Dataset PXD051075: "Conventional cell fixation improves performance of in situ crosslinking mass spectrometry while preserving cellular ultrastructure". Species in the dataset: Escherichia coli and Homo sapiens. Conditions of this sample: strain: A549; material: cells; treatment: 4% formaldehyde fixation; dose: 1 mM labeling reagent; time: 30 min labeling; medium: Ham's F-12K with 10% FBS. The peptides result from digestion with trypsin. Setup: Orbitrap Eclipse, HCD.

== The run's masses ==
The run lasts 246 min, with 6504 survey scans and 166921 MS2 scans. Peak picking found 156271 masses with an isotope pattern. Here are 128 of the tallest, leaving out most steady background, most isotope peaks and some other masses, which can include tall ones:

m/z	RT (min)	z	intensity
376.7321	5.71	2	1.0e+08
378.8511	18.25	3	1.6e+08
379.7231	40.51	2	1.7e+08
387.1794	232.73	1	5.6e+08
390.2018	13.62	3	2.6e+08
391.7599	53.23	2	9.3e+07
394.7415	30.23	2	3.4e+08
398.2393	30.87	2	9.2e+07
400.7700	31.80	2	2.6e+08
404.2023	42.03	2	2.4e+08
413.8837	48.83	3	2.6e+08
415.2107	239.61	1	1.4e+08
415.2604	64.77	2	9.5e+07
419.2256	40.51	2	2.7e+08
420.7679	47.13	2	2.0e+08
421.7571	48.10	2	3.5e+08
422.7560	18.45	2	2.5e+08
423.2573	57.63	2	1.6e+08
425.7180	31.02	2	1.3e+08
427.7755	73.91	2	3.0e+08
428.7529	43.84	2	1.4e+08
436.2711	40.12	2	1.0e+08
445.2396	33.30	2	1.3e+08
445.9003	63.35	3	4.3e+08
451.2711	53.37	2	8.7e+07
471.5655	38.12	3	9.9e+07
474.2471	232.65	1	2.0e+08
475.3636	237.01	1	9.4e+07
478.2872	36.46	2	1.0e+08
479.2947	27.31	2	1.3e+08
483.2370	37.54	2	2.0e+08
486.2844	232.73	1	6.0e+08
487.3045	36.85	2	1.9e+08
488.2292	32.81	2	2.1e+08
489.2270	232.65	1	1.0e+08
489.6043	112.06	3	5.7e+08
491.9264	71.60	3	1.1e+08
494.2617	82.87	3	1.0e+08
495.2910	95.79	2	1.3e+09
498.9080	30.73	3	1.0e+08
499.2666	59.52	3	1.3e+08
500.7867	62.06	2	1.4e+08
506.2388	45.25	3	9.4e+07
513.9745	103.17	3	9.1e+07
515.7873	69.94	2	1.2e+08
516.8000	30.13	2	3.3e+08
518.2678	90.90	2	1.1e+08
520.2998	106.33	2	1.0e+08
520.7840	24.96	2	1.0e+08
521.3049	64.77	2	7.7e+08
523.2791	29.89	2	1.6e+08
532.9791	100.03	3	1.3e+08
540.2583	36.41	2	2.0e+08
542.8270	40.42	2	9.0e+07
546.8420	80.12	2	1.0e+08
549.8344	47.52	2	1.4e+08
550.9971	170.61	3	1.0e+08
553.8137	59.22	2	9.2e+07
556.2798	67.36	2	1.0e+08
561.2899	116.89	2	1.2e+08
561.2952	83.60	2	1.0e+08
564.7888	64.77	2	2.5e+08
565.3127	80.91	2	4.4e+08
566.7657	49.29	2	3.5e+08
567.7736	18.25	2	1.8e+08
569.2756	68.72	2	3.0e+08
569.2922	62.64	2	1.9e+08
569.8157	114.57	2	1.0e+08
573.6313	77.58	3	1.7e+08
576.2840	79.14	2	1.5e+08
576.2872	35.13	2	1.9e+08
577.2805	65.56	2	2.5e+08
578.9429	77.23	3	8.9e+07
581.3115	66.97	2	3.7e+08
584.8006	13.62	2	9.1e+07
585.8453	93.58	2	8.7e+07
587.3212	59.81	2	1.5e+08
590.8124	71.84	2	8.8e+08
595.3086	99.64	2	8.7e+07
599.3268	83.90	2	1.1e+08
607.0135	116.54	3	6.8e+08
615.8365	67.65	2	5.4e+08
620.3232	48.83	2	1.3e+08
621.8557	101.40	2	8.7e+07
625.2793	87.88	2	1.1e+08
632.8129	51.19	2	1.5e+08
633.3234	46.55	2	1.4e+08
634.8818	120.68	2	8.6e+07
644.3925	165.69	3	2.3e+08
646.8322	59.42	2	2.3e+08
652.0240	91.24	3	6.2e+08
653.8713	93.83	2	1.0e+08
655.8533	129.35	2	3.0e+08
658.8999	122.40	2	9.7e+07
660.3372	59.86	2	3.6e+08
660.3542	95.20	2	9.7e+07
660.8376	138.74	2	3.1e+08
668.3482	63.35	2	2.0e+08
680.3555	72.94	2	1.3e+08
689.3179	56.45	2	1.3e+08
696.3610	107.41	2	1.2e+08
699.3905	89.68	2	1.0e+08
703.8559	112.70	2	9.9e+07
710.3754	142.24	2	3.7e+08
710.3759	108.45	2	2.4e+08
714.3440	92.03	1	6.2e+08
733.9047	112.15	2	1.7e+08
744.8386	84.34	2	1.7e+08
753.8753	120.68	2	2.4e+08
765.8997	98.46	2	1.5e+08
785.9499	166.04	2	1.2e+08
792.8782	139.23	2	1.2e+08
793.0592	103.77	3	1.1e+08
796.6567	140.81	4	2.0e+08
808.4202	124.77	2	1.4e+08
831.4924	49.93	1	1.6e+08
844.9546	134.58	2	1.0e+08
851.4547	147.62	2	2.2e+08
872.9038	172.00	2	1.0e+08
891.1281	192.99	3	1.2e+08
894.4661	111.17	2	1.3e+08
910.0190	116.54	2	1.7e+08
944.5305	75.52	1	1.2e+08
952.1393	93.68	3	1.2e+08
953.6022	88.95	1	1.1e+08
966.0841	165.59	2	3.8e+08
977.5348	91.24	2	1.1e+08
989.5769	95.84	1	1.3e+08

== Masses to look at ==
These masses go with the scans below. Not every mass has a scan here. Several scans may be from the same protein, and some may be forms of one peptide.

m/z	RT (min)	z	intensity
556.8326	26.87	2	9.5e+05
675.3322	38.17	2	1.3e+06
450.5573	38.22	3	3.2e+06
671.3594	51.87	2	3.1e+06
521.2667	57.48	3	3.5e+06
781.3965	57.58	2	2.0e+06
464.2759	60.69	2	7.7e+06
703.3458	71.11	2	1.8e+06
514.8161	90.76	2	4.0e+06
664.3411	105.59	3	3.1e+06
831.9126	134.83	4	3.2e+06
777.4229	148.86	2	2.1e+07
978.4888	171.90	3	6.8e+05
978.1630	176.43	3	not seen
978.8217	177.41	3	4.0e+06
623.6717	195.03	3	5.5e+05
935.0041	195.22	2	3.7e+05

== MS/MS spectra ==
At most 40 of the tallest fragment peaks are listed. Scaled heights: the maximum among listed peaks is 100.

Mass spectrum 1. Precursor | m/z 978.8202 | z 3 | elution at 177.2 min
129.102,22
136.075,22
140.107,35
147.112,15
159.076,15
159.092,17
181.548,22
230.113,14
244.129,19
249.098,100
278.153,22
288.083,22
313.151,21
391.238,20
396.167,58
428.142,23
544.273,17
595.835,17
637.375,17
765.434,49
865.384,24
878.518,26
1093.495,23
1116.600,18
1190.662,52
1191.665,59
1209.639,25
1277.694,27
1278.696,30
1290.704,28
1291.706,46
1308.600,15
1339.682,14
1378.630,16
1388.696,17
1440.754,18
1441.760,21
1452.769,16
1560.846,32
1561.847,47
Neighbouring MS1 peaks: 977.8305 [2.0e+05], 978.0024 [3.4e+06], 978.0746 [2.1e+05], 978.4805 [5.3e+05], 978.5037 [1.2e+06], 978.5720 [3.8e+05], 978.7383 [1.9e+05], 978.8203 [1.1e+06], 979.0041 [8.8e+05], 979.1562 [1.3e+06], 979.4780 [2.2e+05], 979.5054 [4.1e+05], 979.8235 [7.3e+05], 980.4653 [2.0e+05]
What each peak is: 129.10 is y1-H2O, 136.08 is immonium Y, 147.11 is y1, 159.08 is b2, 159.09 is immonium W, 278.15 is y2, 313.15 is internal PSQ, 391.24 is y3, 428.14 is b5-NH3, 595.84 is y11^2, 637.38 is y5, 765.43 is y7, 878.52 is y8, 1190.66 is y11, 1191.67 is y11 isotope, 1277.69 is y12, 1278.70 is y12 isotope, 1388.70 is y25^2, 1440.75 is y13, 1441.76 is y13 isotope
Candidate peptides:
1. ASNGDAWVEAHGK(cm)LYSPSQIGAFVLMK (speculative, 35%)
2. none of these (fair, 65%)
Source protein: Stress-70 protein, mitochondrial (HSPA9, P38646), if the peptide is right

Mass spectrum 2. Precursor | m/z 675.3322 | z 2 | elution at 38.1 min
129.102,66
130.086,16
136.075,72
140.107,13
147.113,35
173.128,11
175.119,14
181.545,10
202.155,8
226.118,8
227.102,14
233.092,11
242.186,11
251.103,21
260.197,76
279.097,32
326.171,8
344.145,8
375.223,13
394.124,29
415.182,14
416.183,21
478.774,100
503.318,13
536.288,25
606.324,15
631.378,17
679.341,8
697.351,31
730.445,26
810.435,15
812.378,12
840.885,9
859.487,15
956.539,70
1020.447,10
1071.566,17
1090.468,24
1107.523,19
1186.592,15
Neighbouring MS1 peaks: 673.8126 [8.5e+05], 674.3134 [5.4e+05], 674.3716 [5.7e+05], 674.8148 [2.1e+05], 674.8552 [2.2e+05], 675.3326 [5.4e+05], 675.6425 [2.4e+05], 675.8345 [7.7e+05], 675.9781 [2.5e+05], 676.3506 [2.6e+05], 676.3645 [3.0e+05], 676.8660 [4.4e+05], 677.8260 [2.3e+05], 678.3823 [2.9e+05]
What each peak is: 129.10 is y1-H2O, 130.09 is y1-NH3, 136.08 is immonium Y, 147.11 is y1, 227.10 is internal PE, 242.19 is y2-H2O, 251.10 is a2, 260.20 is y2, 279.10 is b2, 326.17 is internal PEV, 375.22 is y3, 394.12 is b3, 478.77 is y8^2, 503.32 is y4, 536.29 is y9^2, 631.38 is y5, 697.35 is internal PEVQKD, 730.45 is y6, 859.49 is y7, 956.54 is y8, 1071.57 is y9, 1090.47 is b9, 1186.59 is y10
Candidate peptides:
1. YDDPEVQKDIK (firm, 99%)
Source protein: Stress-70 protein, mitochondrial (HSPA9, P38646)

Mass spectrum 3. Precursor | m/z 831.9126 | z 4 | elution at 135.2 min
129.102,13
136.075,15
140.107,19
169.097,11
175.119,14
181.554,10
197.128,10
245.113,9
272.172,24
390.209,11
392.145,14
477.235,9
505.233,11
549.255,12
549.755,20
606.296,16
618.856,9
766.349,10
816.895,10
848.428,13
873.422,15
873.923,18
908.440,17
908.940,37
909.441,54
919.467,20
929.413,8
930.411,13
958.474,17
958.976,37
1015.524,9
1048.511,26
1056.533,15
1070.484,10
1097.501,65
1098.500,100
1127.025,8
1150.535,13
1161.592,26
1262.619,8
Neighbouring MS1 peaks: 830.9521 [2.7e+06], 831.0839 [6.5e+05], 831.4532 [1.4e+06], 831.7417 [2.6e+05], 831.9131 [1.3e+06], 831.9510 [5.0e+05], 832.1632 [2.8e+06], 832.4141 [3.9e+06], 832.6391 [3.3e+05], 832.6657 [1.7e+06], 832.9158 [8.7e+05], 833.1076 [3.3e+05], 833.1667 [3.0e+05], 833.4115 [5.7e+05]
What each peak is: 136.08 is immonium Y, 175.12 is y1, 390.21 is y3, 505.23 is y4, 549.26 is y9^2, 766.35 is y6, 908.44 is b16^2, 908.94 is b16^2 isotope, 909.44 is b16^2 2nd isotope, 929.41 is y7, 1056.53 is b19-NH3^2, 1097.50 is y9
Candidate peptides:
1. MK(prop)ETAENYLGHTAKNAVITVPAYFNDSQR (speculative, 30%)
2. MKETAENYLGHTAK(prop)NAVITVPAYFNDSQR (speculative, 5%)
3. none of these (fair, 65%)
Source protein: Stress-70 protein, mitochondrial (HSPA9, P38646), if the peptide is right

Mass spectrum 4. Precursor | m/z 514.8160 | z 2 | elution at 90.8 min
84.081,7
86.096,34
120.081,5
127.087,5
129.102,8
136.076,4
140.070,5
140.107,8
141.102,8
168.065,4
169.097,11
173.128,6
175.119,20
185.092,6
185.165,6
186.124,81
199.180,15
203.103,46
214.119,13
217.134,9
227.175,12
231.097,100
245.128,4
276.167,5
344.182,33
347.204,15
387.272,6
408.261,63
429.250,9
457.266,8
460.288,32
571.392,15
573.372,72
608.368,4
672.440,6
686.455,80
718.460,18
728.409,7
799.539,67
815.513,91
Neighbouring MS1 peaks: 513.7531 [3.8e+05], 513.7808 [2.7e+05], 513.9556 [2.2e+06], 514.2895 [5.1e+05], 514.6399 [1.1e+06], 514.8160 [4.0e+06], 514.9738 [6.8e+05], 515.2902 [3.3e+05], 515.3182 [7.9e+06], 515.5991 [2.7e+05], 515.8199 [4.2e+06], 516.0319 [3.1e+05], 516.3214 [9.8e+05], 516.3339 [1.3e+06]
What each peak is: 86.10 is immonium L/I, 120.08 is immonium F, 175.12 is y1, 186.12 is a2, 214.12 is b2, 387.27 is y3, 408.26 is y6^2, 429.25 is internal PFK(prop), 571.39 is y4, 718.46 is y5, 815.51 is y6
Candidate peptides:
1. NVPFK(prop)IVR (good, 90%)
Source protein: Stress-70 protein, mitochondrial (HSPA9, P38646)

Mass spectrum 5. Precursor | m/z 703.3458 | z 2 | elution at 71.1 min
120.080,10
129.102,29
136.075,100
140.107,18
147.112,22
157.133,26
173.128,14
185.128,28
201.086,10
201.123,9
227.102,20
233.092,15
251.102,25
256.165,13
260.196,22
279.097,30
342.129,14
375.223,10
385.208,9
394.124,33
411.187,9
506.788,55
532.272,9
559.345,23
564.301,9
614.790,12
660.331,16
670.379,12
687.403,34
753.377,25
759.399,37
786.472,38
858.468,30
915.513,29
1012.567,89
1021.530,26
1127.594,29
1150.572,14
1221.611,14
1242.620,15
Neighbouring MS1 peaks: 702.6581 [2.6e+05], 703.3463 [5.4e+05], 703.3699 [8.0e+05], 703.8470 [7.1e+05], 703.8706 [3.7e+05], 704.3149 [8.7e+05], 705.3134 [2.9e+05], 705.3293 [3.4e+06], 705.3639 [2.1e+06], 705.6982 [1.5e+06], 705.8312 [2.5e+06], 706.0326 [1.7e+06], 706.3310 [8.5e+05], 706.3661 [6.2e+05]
Relative to scan 2, this peptide measures about 56.03 Da heavier. Shared peaks include that scan's b2, b3, y1, y2 and y3. Shifted by that mass: scan 2's y4 to 559.35, y5 to 687.40, y6 to 786.47, y7 to 915.51, y8 to 1012.57.
What each peak is: 129.10 is y1-H2O, 136.08 is immonium Y, 147.11 is y1, 227.10 is internal PE, 251.10 is a2, 260.20 is y2, 279.10 is b2, 342.13 is internal DPE, 375.22 is y3, 394.12 is b3, 506.79 is y8^2, 559.35 is y4, 564.30 is y9^2, 670.38 is y5-NH3, 687.40 is y5, 753.38 is internal PEVQK(prop)D, 786.47 is y6, 915.51 is y7, 1012.57 is y8, 1127.59 is y9, 1242.62 is y10
Candidate peptides:
1. YDDPEVQK(prop)DIK (good, 90%)
Source protein: Stress-70 protein, mitochondrial (HSPA9, P38646)

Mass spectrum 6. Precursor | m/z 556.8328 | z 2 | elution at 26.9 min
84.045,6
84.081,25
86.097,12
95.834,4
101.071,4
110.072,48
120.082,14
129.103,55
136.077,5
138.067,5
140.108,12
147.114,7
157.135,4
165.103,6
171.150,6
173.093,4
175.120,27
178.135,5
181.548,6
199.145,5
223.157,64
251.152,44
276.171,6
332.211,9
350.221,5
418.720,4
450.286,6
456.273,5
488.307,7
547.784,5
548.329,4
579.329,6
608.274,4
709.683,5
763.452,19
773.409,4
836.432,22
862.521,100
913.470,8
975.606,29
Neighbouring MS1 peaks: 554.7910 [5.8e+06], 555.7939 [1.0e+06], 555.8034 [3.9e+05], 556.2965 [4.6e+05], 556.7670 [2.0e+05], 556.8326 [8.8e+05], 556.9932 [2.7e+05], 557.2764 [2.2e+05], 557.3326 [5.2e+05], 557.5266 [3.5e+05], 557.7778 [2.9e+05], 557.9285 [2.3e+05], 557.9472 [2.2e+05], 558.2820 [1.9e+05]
What each peak is: 84.05 is immonium E-H2O, 84.08 is immonium K-NH3, 86.10 is immonium L/I, 110.07 is immonium H, 120.08 is immonium F, 175.12 is y1, 223.16 is a2, 251.15 is b2, 276.17 is internal FK, 332.21 is b3-H2O, 350.22 is b3, 450.29 is y3, 488.31 is y7^2, 579.33 is y4, 763.45 is y5, 862.52 is y6, 975.61 is y7
Candidate peptides:
1. HIVK(prop)EFKR (good, 90%)
Source protein: Stress-70 protein, mitochondrial (HSPA9, P38646)

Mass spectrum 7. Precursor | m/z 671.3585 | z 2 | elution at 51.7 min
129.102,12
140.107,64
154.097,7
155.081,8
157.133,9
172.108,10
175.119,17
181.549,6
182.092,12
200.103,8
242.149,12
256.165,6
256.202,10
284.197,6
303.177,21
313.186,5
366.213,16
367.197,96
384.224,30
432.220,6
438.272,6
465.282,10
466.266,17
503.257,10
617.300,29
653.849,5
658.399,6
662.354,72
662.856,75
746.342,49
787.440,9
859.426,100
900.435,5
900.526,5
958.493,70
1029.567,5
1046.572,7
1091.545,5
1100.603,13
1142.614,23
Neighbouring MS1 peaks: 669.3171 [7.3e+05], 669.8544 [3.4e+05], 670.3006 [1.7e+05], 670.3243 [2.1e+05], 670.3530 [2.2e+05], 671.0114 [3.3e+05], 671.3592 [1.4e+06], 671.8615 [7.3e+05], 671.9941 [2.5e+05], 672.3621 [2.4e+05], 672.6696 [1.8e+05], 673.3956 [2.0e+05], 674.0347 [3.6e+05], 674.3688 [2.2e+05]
What each peak is: 172.11 is a2, 175.12 is y1, 182.09 is b2-H2O, 200.10 is b2, 256.17 is internal AK(prop), 256.20 is internal K(prop)V-CO, 284.20 is internal K(prop)V, 303.18 is y3, 366.21 is b3-H2O, 367.20 is b3-NH3, 384.22 is b3, 432.22 is y4, 465.28 is b4-H2O, 466.27 is b4-NH3, 503.26 is y5, 617.30 is y6, 662.35 is precursor-H2O^2, 662.86 is precursor-H2O^2 isotope, 746.34 is y7, 859.43 is y8, 958.49 is y9, 1142.61 is y10
Candidate peptides:
1. QAK(prop)VLENAEGAR (good, 90%)
Source protein: Stress-70 protein, mitochondrial (HSPA9, P38646)

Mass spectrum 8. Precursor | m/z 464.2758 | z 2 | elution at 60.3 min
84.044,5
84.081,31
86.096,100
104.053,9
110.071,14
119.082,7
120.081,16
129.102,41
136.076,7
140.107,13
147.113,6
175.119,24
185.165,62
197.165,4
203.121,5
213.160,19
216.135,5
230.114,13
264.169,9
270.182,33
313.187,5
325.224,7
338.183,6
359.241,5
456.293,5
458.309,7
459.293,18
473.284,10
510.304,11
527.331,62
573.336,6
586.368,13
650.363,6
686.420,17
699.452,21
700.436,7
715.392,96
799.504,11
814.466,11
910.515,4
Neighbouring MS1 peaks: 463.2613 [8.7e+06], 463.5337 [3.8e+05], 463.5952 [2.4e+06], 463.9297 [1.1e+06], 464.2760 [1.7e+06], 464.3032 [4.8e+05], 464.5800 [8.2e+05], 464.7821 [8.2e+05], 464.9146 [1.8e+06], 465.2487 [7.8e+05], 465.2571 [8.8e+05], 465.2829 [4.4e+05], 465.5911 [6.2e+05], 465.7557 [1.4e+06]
What each peak is: 86.10 is immonium L/I, 104.05 is immonium M, 175.12 is y1, 185.17 is a2, 213.16 is b2, 264.17 is y4^2, 270.18 is b3, 359.24 is y2, 510.30 is y4-NH3, 527.33 is y4, 715.39 is y6, 814.47 is y7
Candidate peptides:
1. LVGMPAK(prop)R (good, 90%)
Source protein: Stress-70 protein, mitochondrial (HSPA9, P38646)

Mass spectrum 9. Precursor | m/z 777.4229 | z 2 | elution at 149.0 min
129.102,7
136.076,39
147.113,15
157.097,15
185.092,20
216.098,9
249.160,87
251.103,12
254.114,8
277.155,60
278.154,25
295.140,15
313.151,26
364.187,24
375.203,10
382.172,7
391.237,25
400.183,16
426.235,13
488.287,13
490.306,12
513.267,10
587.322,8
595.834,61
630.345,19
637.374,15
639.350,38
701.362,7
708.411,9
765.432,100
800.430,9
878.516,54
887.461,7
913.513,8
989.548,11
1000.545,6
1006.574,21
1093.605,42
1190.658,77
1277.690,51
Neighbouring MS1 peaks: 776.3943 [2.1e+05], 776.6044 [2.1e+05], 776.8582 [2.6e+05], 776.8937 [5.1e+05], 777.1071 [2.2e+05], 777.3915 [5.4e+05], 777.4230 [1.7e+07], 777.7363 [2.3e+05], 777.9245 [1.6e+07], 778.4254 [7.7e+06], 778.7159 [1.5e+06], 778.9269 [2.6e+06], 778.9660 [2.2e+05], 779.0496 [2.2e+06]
What each peak is: 129.10 is y1-H2O, 136.08 is immonium Y, 147.11 is y1, 157.10 is internal SP-CO, 185.09 is internal SP, 216.10 is internal SQ, 249.16 is a2, 251.10 is internal YS, 277.16 is b2, 278.15 is y2, 295.14 is internal PSQ-H2O, 313.15 is internal PSQ, 364.19 is b3, 375.20 is internal GAFV, 391.24 is y3, 400.18 is internal SPSQ, 426.24 is internal PSQI, 490.31 is y4, 587.32 is y11-NH3^2, 595.83 is y11^2, 630.35 is y12-H2O^2, 637.37 is y5, 639.35 is y12^2, 708.41 is y6, 765.43 is y7, 878.52 is y8, 989.55 is y9-NH3, 1006.57 is y9, 1093.61 is y10, 1190.66 is y11, 1277.69 is y12
Candidate peptides:
1. LYSPSQIGAFVLMK (firm, 99%)
Source protein: Stress-70 protein, mitochondrial (HSPA9, P38646)

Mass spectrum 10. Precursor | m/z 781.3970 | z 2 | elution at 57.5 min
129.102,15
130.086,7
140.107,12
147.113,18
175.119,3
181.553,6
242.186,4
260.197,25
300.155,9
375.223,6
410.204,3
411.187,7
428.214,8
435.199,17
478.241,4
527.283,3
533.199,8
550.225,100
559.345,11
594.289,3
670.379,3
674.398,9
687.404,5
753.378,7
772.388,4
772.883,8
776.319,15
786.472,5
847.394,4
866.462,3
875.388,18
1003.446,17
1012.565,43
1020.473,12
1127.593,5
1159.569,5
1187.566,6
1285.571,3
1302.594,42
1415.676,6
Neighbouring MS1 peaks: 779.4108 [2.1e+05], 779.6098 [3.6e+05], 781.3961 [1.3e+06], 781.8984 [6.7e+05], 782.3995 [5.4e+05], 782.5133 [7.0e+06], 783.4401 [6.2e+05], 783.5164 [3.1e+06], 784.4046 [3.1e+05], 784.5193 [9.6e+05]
Relative to scan 5, the neutral mass is about 156.10 Da heavier. Recurring here: scan 5's y1, y2, y3, y4, y5, y6, y8 and y9. Moved by the same mass: that scan's b2 to 435.20 (b3 here), b3 to 550.23 (b4 here).
What each peak is: 129.10 is y1-H2O, 130.09 is y1-NH3, 147.11 is y1, 242.19 is y2-H2O, 260.20 is y2, 300.16 is internal K(prop)D, 375.22 is y3, 428.21 is internal QK(prop)D, 435.20 is b3, 527.28 is internal VQK(prop)D, 533.20 is b4-NH3, 550.23 is b4, 559.35 is y4, 594.29 is b9^2, 670.38 is y5-NH3, 687.40 is y5, 753.38 is internal PEVQK(prop)D, 772.39 is precursor-H2O^2, 772.88 is precursor-NH3^2, 776.32 is b6, 786.47 is y6, 847.39 is a7, 875.39 is b7, 1003.45 is b8, 1012.57 is y8, 1127.59 is y9, 1159.57 is a9, 1187.57 is b9, 1285.57 is b10-NH3, 1302.59 is b10, 1415.68 is b11
Candidate peptides:
1. RYDDPEVQK(prop)DIK (good, 90%)
Source protein: Stress-70 protein, mitochondrial (HSPA9, P38646)

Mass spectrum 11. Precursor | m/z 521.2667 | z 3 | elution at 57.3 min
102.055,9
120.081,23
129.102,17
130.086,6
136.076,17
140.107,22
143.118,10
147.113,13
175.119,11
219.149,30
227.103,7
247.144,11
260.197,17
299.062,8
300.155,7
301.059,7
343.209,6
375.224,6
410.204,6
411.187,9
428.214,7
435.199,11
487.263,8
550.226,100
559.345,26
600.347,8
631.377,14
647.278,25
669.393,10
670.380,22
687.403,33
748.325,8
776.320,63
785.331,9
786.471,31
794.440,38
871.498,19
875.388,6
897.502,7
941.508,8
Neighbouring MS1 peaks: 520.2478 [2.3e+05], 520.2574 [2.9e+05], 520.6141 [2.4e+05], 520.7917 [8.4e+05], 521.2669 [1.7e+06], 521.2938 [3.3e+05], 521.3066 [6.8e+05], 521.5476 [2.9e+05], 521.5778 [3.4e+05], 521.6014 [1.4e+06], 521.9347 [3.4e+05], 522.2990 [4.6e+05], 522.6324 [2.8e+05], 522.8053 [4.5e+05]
Same neutral mass as scan 10, at another charge and at about the same time. Recurring here: that scan's b6, b7, y1, y2, y3, y4, y5 and y6.
What each peak is: 102.06 is immonium E, 129.10 is y1-H2O, 130.09 is y1-NH3, 136.08 is immonium Y, 147.11 is y1, 227.10 is internal PE, 260.20 is y2, 300.16 is internal K(prop)D, 375.22 is y3, 428.21 is internal QK(prop)D, 435.20 is b3, 550.23 is b4, 559.35 is y4, 647.28 is b5, 669.39 is y5-H2O, 670.38 is y5-NH3, 687.40 is y5, 748.33 is a6, 776.32 is b6, 786.47 is y6, 875.39 is b7, 897.50 is y7-H2O
Candidate peptides:
1. RYDDPEVQK(prop)DIK (good, 90%)
Source protein: Stress-70 protein, mitochondrial (HSPA9, P38646)

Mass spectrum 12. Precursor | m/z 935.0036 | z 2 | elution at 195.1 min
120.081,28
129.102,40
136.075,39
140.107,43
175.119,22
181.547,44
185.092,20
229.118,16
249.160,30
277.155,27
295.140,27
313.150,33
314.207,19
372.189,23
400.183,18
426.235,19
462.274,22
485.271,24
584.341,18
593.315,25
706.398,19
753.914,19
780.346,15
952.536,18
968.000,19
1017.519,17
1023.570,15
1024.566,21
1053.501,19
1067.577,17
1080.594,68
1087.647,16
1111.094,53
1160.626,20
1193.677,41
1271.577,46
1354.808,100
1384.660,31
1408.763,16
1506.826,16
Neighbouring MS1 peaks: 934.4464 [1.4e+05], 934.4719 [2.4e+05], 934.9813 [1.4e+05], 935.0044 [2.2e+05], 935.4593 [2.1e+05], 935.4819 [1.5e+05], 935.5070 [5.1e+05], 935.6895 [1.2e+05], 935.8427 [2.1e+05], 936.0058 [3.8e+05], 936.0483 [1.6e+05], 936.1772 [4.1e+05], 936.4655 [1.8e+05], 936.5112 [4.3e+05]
Relative to scan 9, the neutral mass is about 315.16 Da heavier. Shared peaks include scan 9's b2. Shifted by that mass: that scan's y1 to 462.27 (y3 here), y2 to 593.32 (y4 here), y3 to 706.40 (y5 here), y5 to 952.54 (y7 here), y6 to 1023.57 (y8 here).
What each peak is: 120.08 is immonium F, 129.10 is y1-H2O, 136.08 is immonium Y, 249.16 is a2, 277.16 is b2, 295.14 is internal PSQ-H2O, 313.15 is internal PSQ, 400.18 is internal SPSQ, 426.24 is internal PSQI, 462.27 is y3, 593.32 is y4, 706.40 is y5, 952.54 is y7, 1023.57 is y8, 1080.59 is y9, 1193.68 is y10, 1408.76 is y12
Candidate peptides:
1. LYSPSQIGAFVLMK(prop)MK (fair, 80%)
2. LYSPSQIGAFVLMKMK(prop) (speculative, 5%)
3. none of these (speculative, 15%)
Source protein: Stress-70 protein, mitochondrial (HSPA9, P38646)

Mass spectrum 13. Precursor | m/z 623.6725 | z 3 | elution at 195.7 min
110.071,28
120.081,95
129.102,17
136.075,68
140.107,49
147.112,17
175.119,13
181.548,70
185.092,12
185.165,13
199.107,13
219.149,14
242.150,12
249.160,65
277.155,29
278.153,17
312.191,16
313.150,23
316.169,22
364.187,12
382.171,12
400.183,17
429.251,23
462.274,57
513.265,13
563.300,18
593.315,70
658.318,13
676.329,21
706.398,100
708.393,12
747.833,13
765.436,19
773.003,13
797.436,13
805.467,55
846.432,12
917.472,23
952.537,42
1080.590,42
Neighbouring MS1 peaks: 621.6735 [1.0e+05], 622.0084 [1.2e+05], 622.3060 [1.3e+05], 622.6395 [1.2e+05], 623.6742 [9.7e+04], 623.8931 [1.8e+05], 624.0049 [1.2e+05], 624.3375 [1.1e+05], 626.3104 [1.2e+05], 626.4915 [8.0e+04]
Against scan 9, this peptide measures about 315.16 Da heavier. Shared peaks include scan 9's b2, b3, y1 and y2. Moved by the same mass: that scan's y3 to 706.40 (y5 here), y4 to 805.47 (y6 here), y5 to 952.54 (y7 here), y7 to 1080.59 (y9 here).
What each peak is: 120.08 is immonium F, 129.10 is y1-H2O, 136.08 is immonium Y, 147.11 is y1, 185.09 is internal SP, 242.15 is internal QI, 249.16 is a2, 277.16 is b2, 278.15 is y2, 313.15 is internal PSQ, 316.17 is internal MK(prop), 364.19 is b3, 400.18 is internal SPSQ, 429.25 is internal LMK(prop), 462.27 is y3, 593.32 is y4, 658.32 is b6-H2O, 676.33 is b6, 706.40 is y5, 805.47 is y6, 846.43 is b8, 917.47 is b9, 952.54 is y7, 1080.59 is y9
Candidate peptides:
1. LYSPSQIGAFVLMK(prop)MK (good, 90%)
Source protein: Stress-70 protein, mitochondrial (HSPA9, P38646)

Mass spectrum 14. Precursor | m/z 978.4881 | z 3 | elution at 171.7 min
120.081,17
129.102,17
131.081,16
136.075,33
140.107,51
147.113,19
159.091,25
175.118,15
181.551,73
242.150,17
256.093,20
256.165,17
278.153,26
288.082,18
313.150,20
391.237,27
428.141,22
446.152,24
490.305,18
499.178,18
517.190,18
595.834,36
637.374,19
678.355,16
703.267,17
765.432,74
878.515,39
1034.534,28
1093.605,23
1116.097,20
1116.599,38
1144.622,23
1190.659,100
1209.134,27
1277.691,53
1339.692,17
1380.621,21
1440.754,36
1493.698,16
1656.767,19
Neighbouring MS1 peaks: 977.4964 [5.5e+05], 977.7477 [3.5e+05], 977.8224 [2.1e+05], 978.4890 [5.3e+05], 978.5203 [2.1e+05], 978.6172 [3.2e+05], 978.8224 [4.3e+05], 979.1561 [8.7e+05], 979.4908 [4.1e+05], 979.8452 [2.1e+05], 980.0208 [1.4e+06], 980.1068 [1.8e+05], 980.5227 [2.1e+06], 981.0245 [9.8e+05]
Compared with scan 9, this peptide measures about 1379.61 Da heavier. Shared peaks include scan 9's y4, y5, y7, y8, y10, y11, y11^2 and y12. Shifted by that mass: scan 9's b2 to 1656.77 (b15 here).
What each peak is: 120.08 is immonium F, 129.10 is y1-H2O, 131.08 is a2, 136.08 is immonium Y, 147.11 is y1, 159.09 is immonium W, 242.15 is internal QI, 256.09 is b3-NH3, 278.15 is y2, 313.15 is internal PSQ, 391.24 is y3, 428.14 is b5-NH3, 490.31 is y4, 499.18 is b6-NH3, 595.83 is y11^2, 637.37 is y5, 765.43 is y7, 878.52 is y8, 1093.61 is y10, 1116.60 is y20^2, 1190.66 is y11, 1277.69 is y12, 1380.62 is b13, 1440.75 is y13, 1493.70 is b14, 1656.77 is b15
Candidate peptides:
1. ASNGDAWVEAHGK(cam)LYSPSQIGAFVLMK (tentative, 50%)
2. ASNGDAWVEAH(cam)GKLYSPSQIGAFVLMK (speculative, 15%)
3. none of these (speculative, 35%)
Source protein: Stress-70 protein, mitochondrial (HSPA9, P38646), if the peptide is right

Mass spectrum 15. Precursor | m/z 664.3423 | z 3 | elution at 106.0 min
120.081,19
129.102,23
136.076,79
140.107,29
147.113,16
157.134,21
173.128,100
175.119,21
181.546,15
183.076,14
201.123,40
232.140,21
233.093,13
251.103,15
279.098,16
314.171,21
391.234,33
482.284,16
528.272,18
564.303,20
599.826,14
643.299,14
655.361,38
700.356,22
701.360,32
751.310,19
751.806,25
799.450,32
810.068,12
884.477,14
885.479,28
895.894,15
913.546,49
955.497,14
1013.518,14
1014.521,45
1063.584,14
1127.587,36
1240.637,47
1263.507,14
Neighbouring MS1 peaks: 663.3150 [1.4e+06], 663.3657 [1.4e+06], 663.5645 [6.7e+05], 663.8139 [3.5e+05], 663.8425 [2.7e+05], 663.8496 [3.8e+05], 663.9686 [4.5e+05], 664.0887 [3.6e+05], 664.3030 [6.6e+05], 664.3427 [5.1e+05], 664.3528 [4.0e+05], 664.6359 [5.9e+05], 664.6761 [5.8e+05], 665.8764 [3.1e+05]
What each peak is: 120.08 is immonium F, 129.10 is y1-H2O, 136.08 is immonium Y, 147.11 is y1, 251.10 is a2, 279.10 is b2, 391.23 is y3, 799.45 is y13^2
Candidate peptides:
1. YDDPEVQK(prop)DIKNVPFK (speculative, 20%)
2. YDDPEVQKDIK(prop)NVPFK (speculative, 20%)
3. none of these (tentative, 60%)
Source protein: Stress-70 protein, mitochondrial (HSPA9, P38646), if the peptide is right

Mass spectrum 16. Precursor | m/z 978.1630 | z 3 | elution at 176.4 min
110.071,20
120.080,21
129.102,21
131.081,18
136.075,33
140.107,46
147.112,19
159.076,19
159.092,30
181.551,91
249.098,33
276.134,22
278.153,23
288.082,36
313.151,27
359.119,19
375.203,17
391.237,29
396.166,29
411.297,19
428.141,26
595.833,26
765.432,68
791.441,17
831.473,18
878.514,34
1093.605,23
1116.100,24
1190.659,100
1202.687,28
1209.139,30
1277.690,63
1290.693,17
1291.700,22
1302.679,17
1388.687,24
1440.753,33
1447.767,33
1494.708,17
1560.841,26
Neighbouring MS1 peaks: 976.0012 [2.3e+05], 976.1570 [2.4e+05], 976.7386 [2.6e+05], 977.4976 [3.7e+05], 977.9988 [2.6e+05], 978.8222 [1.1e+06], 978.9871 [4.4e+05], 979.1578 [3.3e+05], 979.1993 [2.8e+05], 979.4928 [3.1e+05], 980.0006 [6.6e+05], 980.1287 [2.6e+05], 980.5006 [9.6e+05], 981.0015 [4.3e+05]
What each peak is: 110.07 is immonium H, 120.08 is immonium F, 129.10 is y1-H2O, 131.08 is a2, 136.08 is immonium Y, 147.11 is y1, 159.08 is b2, 159.09 is immonium W, 276.13 is internal GAF, 278.15 is y2, 313.15 is internal PSQ, 375.20 is internal GAFV, 391.24 is y3, 428.14 is b5-NH3, 595.83 is y11^2, 765.43 is y7, 878.51 is y8, 1093.61 is y10, 1116.10 is y20^2, 1190.66 is y11, 1209.14 is y21^2, 1277.69 is y12, 1440.75 is y13
Candidate peptides:
1. ASNGDAWVEAHGK(prop)LYSPSQIGAFVLMK (tentative, 40%)
2. none of these (tentative, 60%)
Source protein: Stress-70 protein, mitochondrial (HSPA9, P38646), if the peptide is right

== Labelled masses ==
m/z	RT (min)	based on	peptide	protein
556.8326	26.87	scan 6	HIVK(prop)EFKR	HSPA9
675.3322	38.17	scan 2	YDDPEVQKDIK	HSPA9
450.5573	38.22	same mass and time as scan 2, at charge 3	YDDPEVQKDIK	HSPA9
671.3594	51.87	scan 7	QAK(prop)VLENAEGAR	HSPA9
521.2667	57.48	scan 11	RYDDPEVQK(prop)DIK	HSPA9
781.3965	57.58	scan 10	RYDDPEVQK(prop)DIK	HSPA9
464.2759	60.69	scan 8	LVGMPAK(prop)R	HSPA9
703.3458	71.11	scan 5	YDDPEVQK(prop)DIK	HSPA9
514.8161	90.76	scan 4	NVPFK(prop)IVR	HSPA9
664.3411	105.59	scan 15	YDDPEVQK(prop)DIKNVPFK (only a guess)	HSPA9, if the peptide is right
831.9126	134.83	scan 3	MK(prop)ETAENYLGHTAKNAVITVPAYFNDSQR (only a guess)	HSPA9, if the peptide is right
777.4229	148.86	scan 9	LYSPSQIGAFVLMK	HSPA9
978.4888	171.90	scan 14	ASNGDAWVEAHGK(cam)LYSPSQIGAFVLMK (uncertain)	HSPA9, if the peptide is right
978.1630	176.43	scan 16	ASNGDAWVEAHGK(prop)LYSPSQIGAFVLMK (only a guess)	HSPA9, if the peptide is right
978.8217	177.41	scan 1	ASNGDAWVEAHGK(cm)LYSPSQIGAFVLMK (only a guess)	HSPA9, if the peptide is right
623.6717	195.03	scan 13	LYSPSQIGAFVLMK(prop)MK	HSPA9
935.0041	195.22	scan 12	LYSPSQIGAFVLMK(prop)MK (site uncertain)	HSPA9

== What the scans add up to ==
- Scans 2, 4, 5, 6, 7, 8, 9, 10, 11, 12 and 13: 8 peptides of Stress-70 protein, mitochondrial (HSPA9, P38646). These scans cover residues 74-85, 100-107, 127-146, 160-175 and 285-292 of its 679 residues. Scans 1, 3, 14, 15 and 16 may belong here too.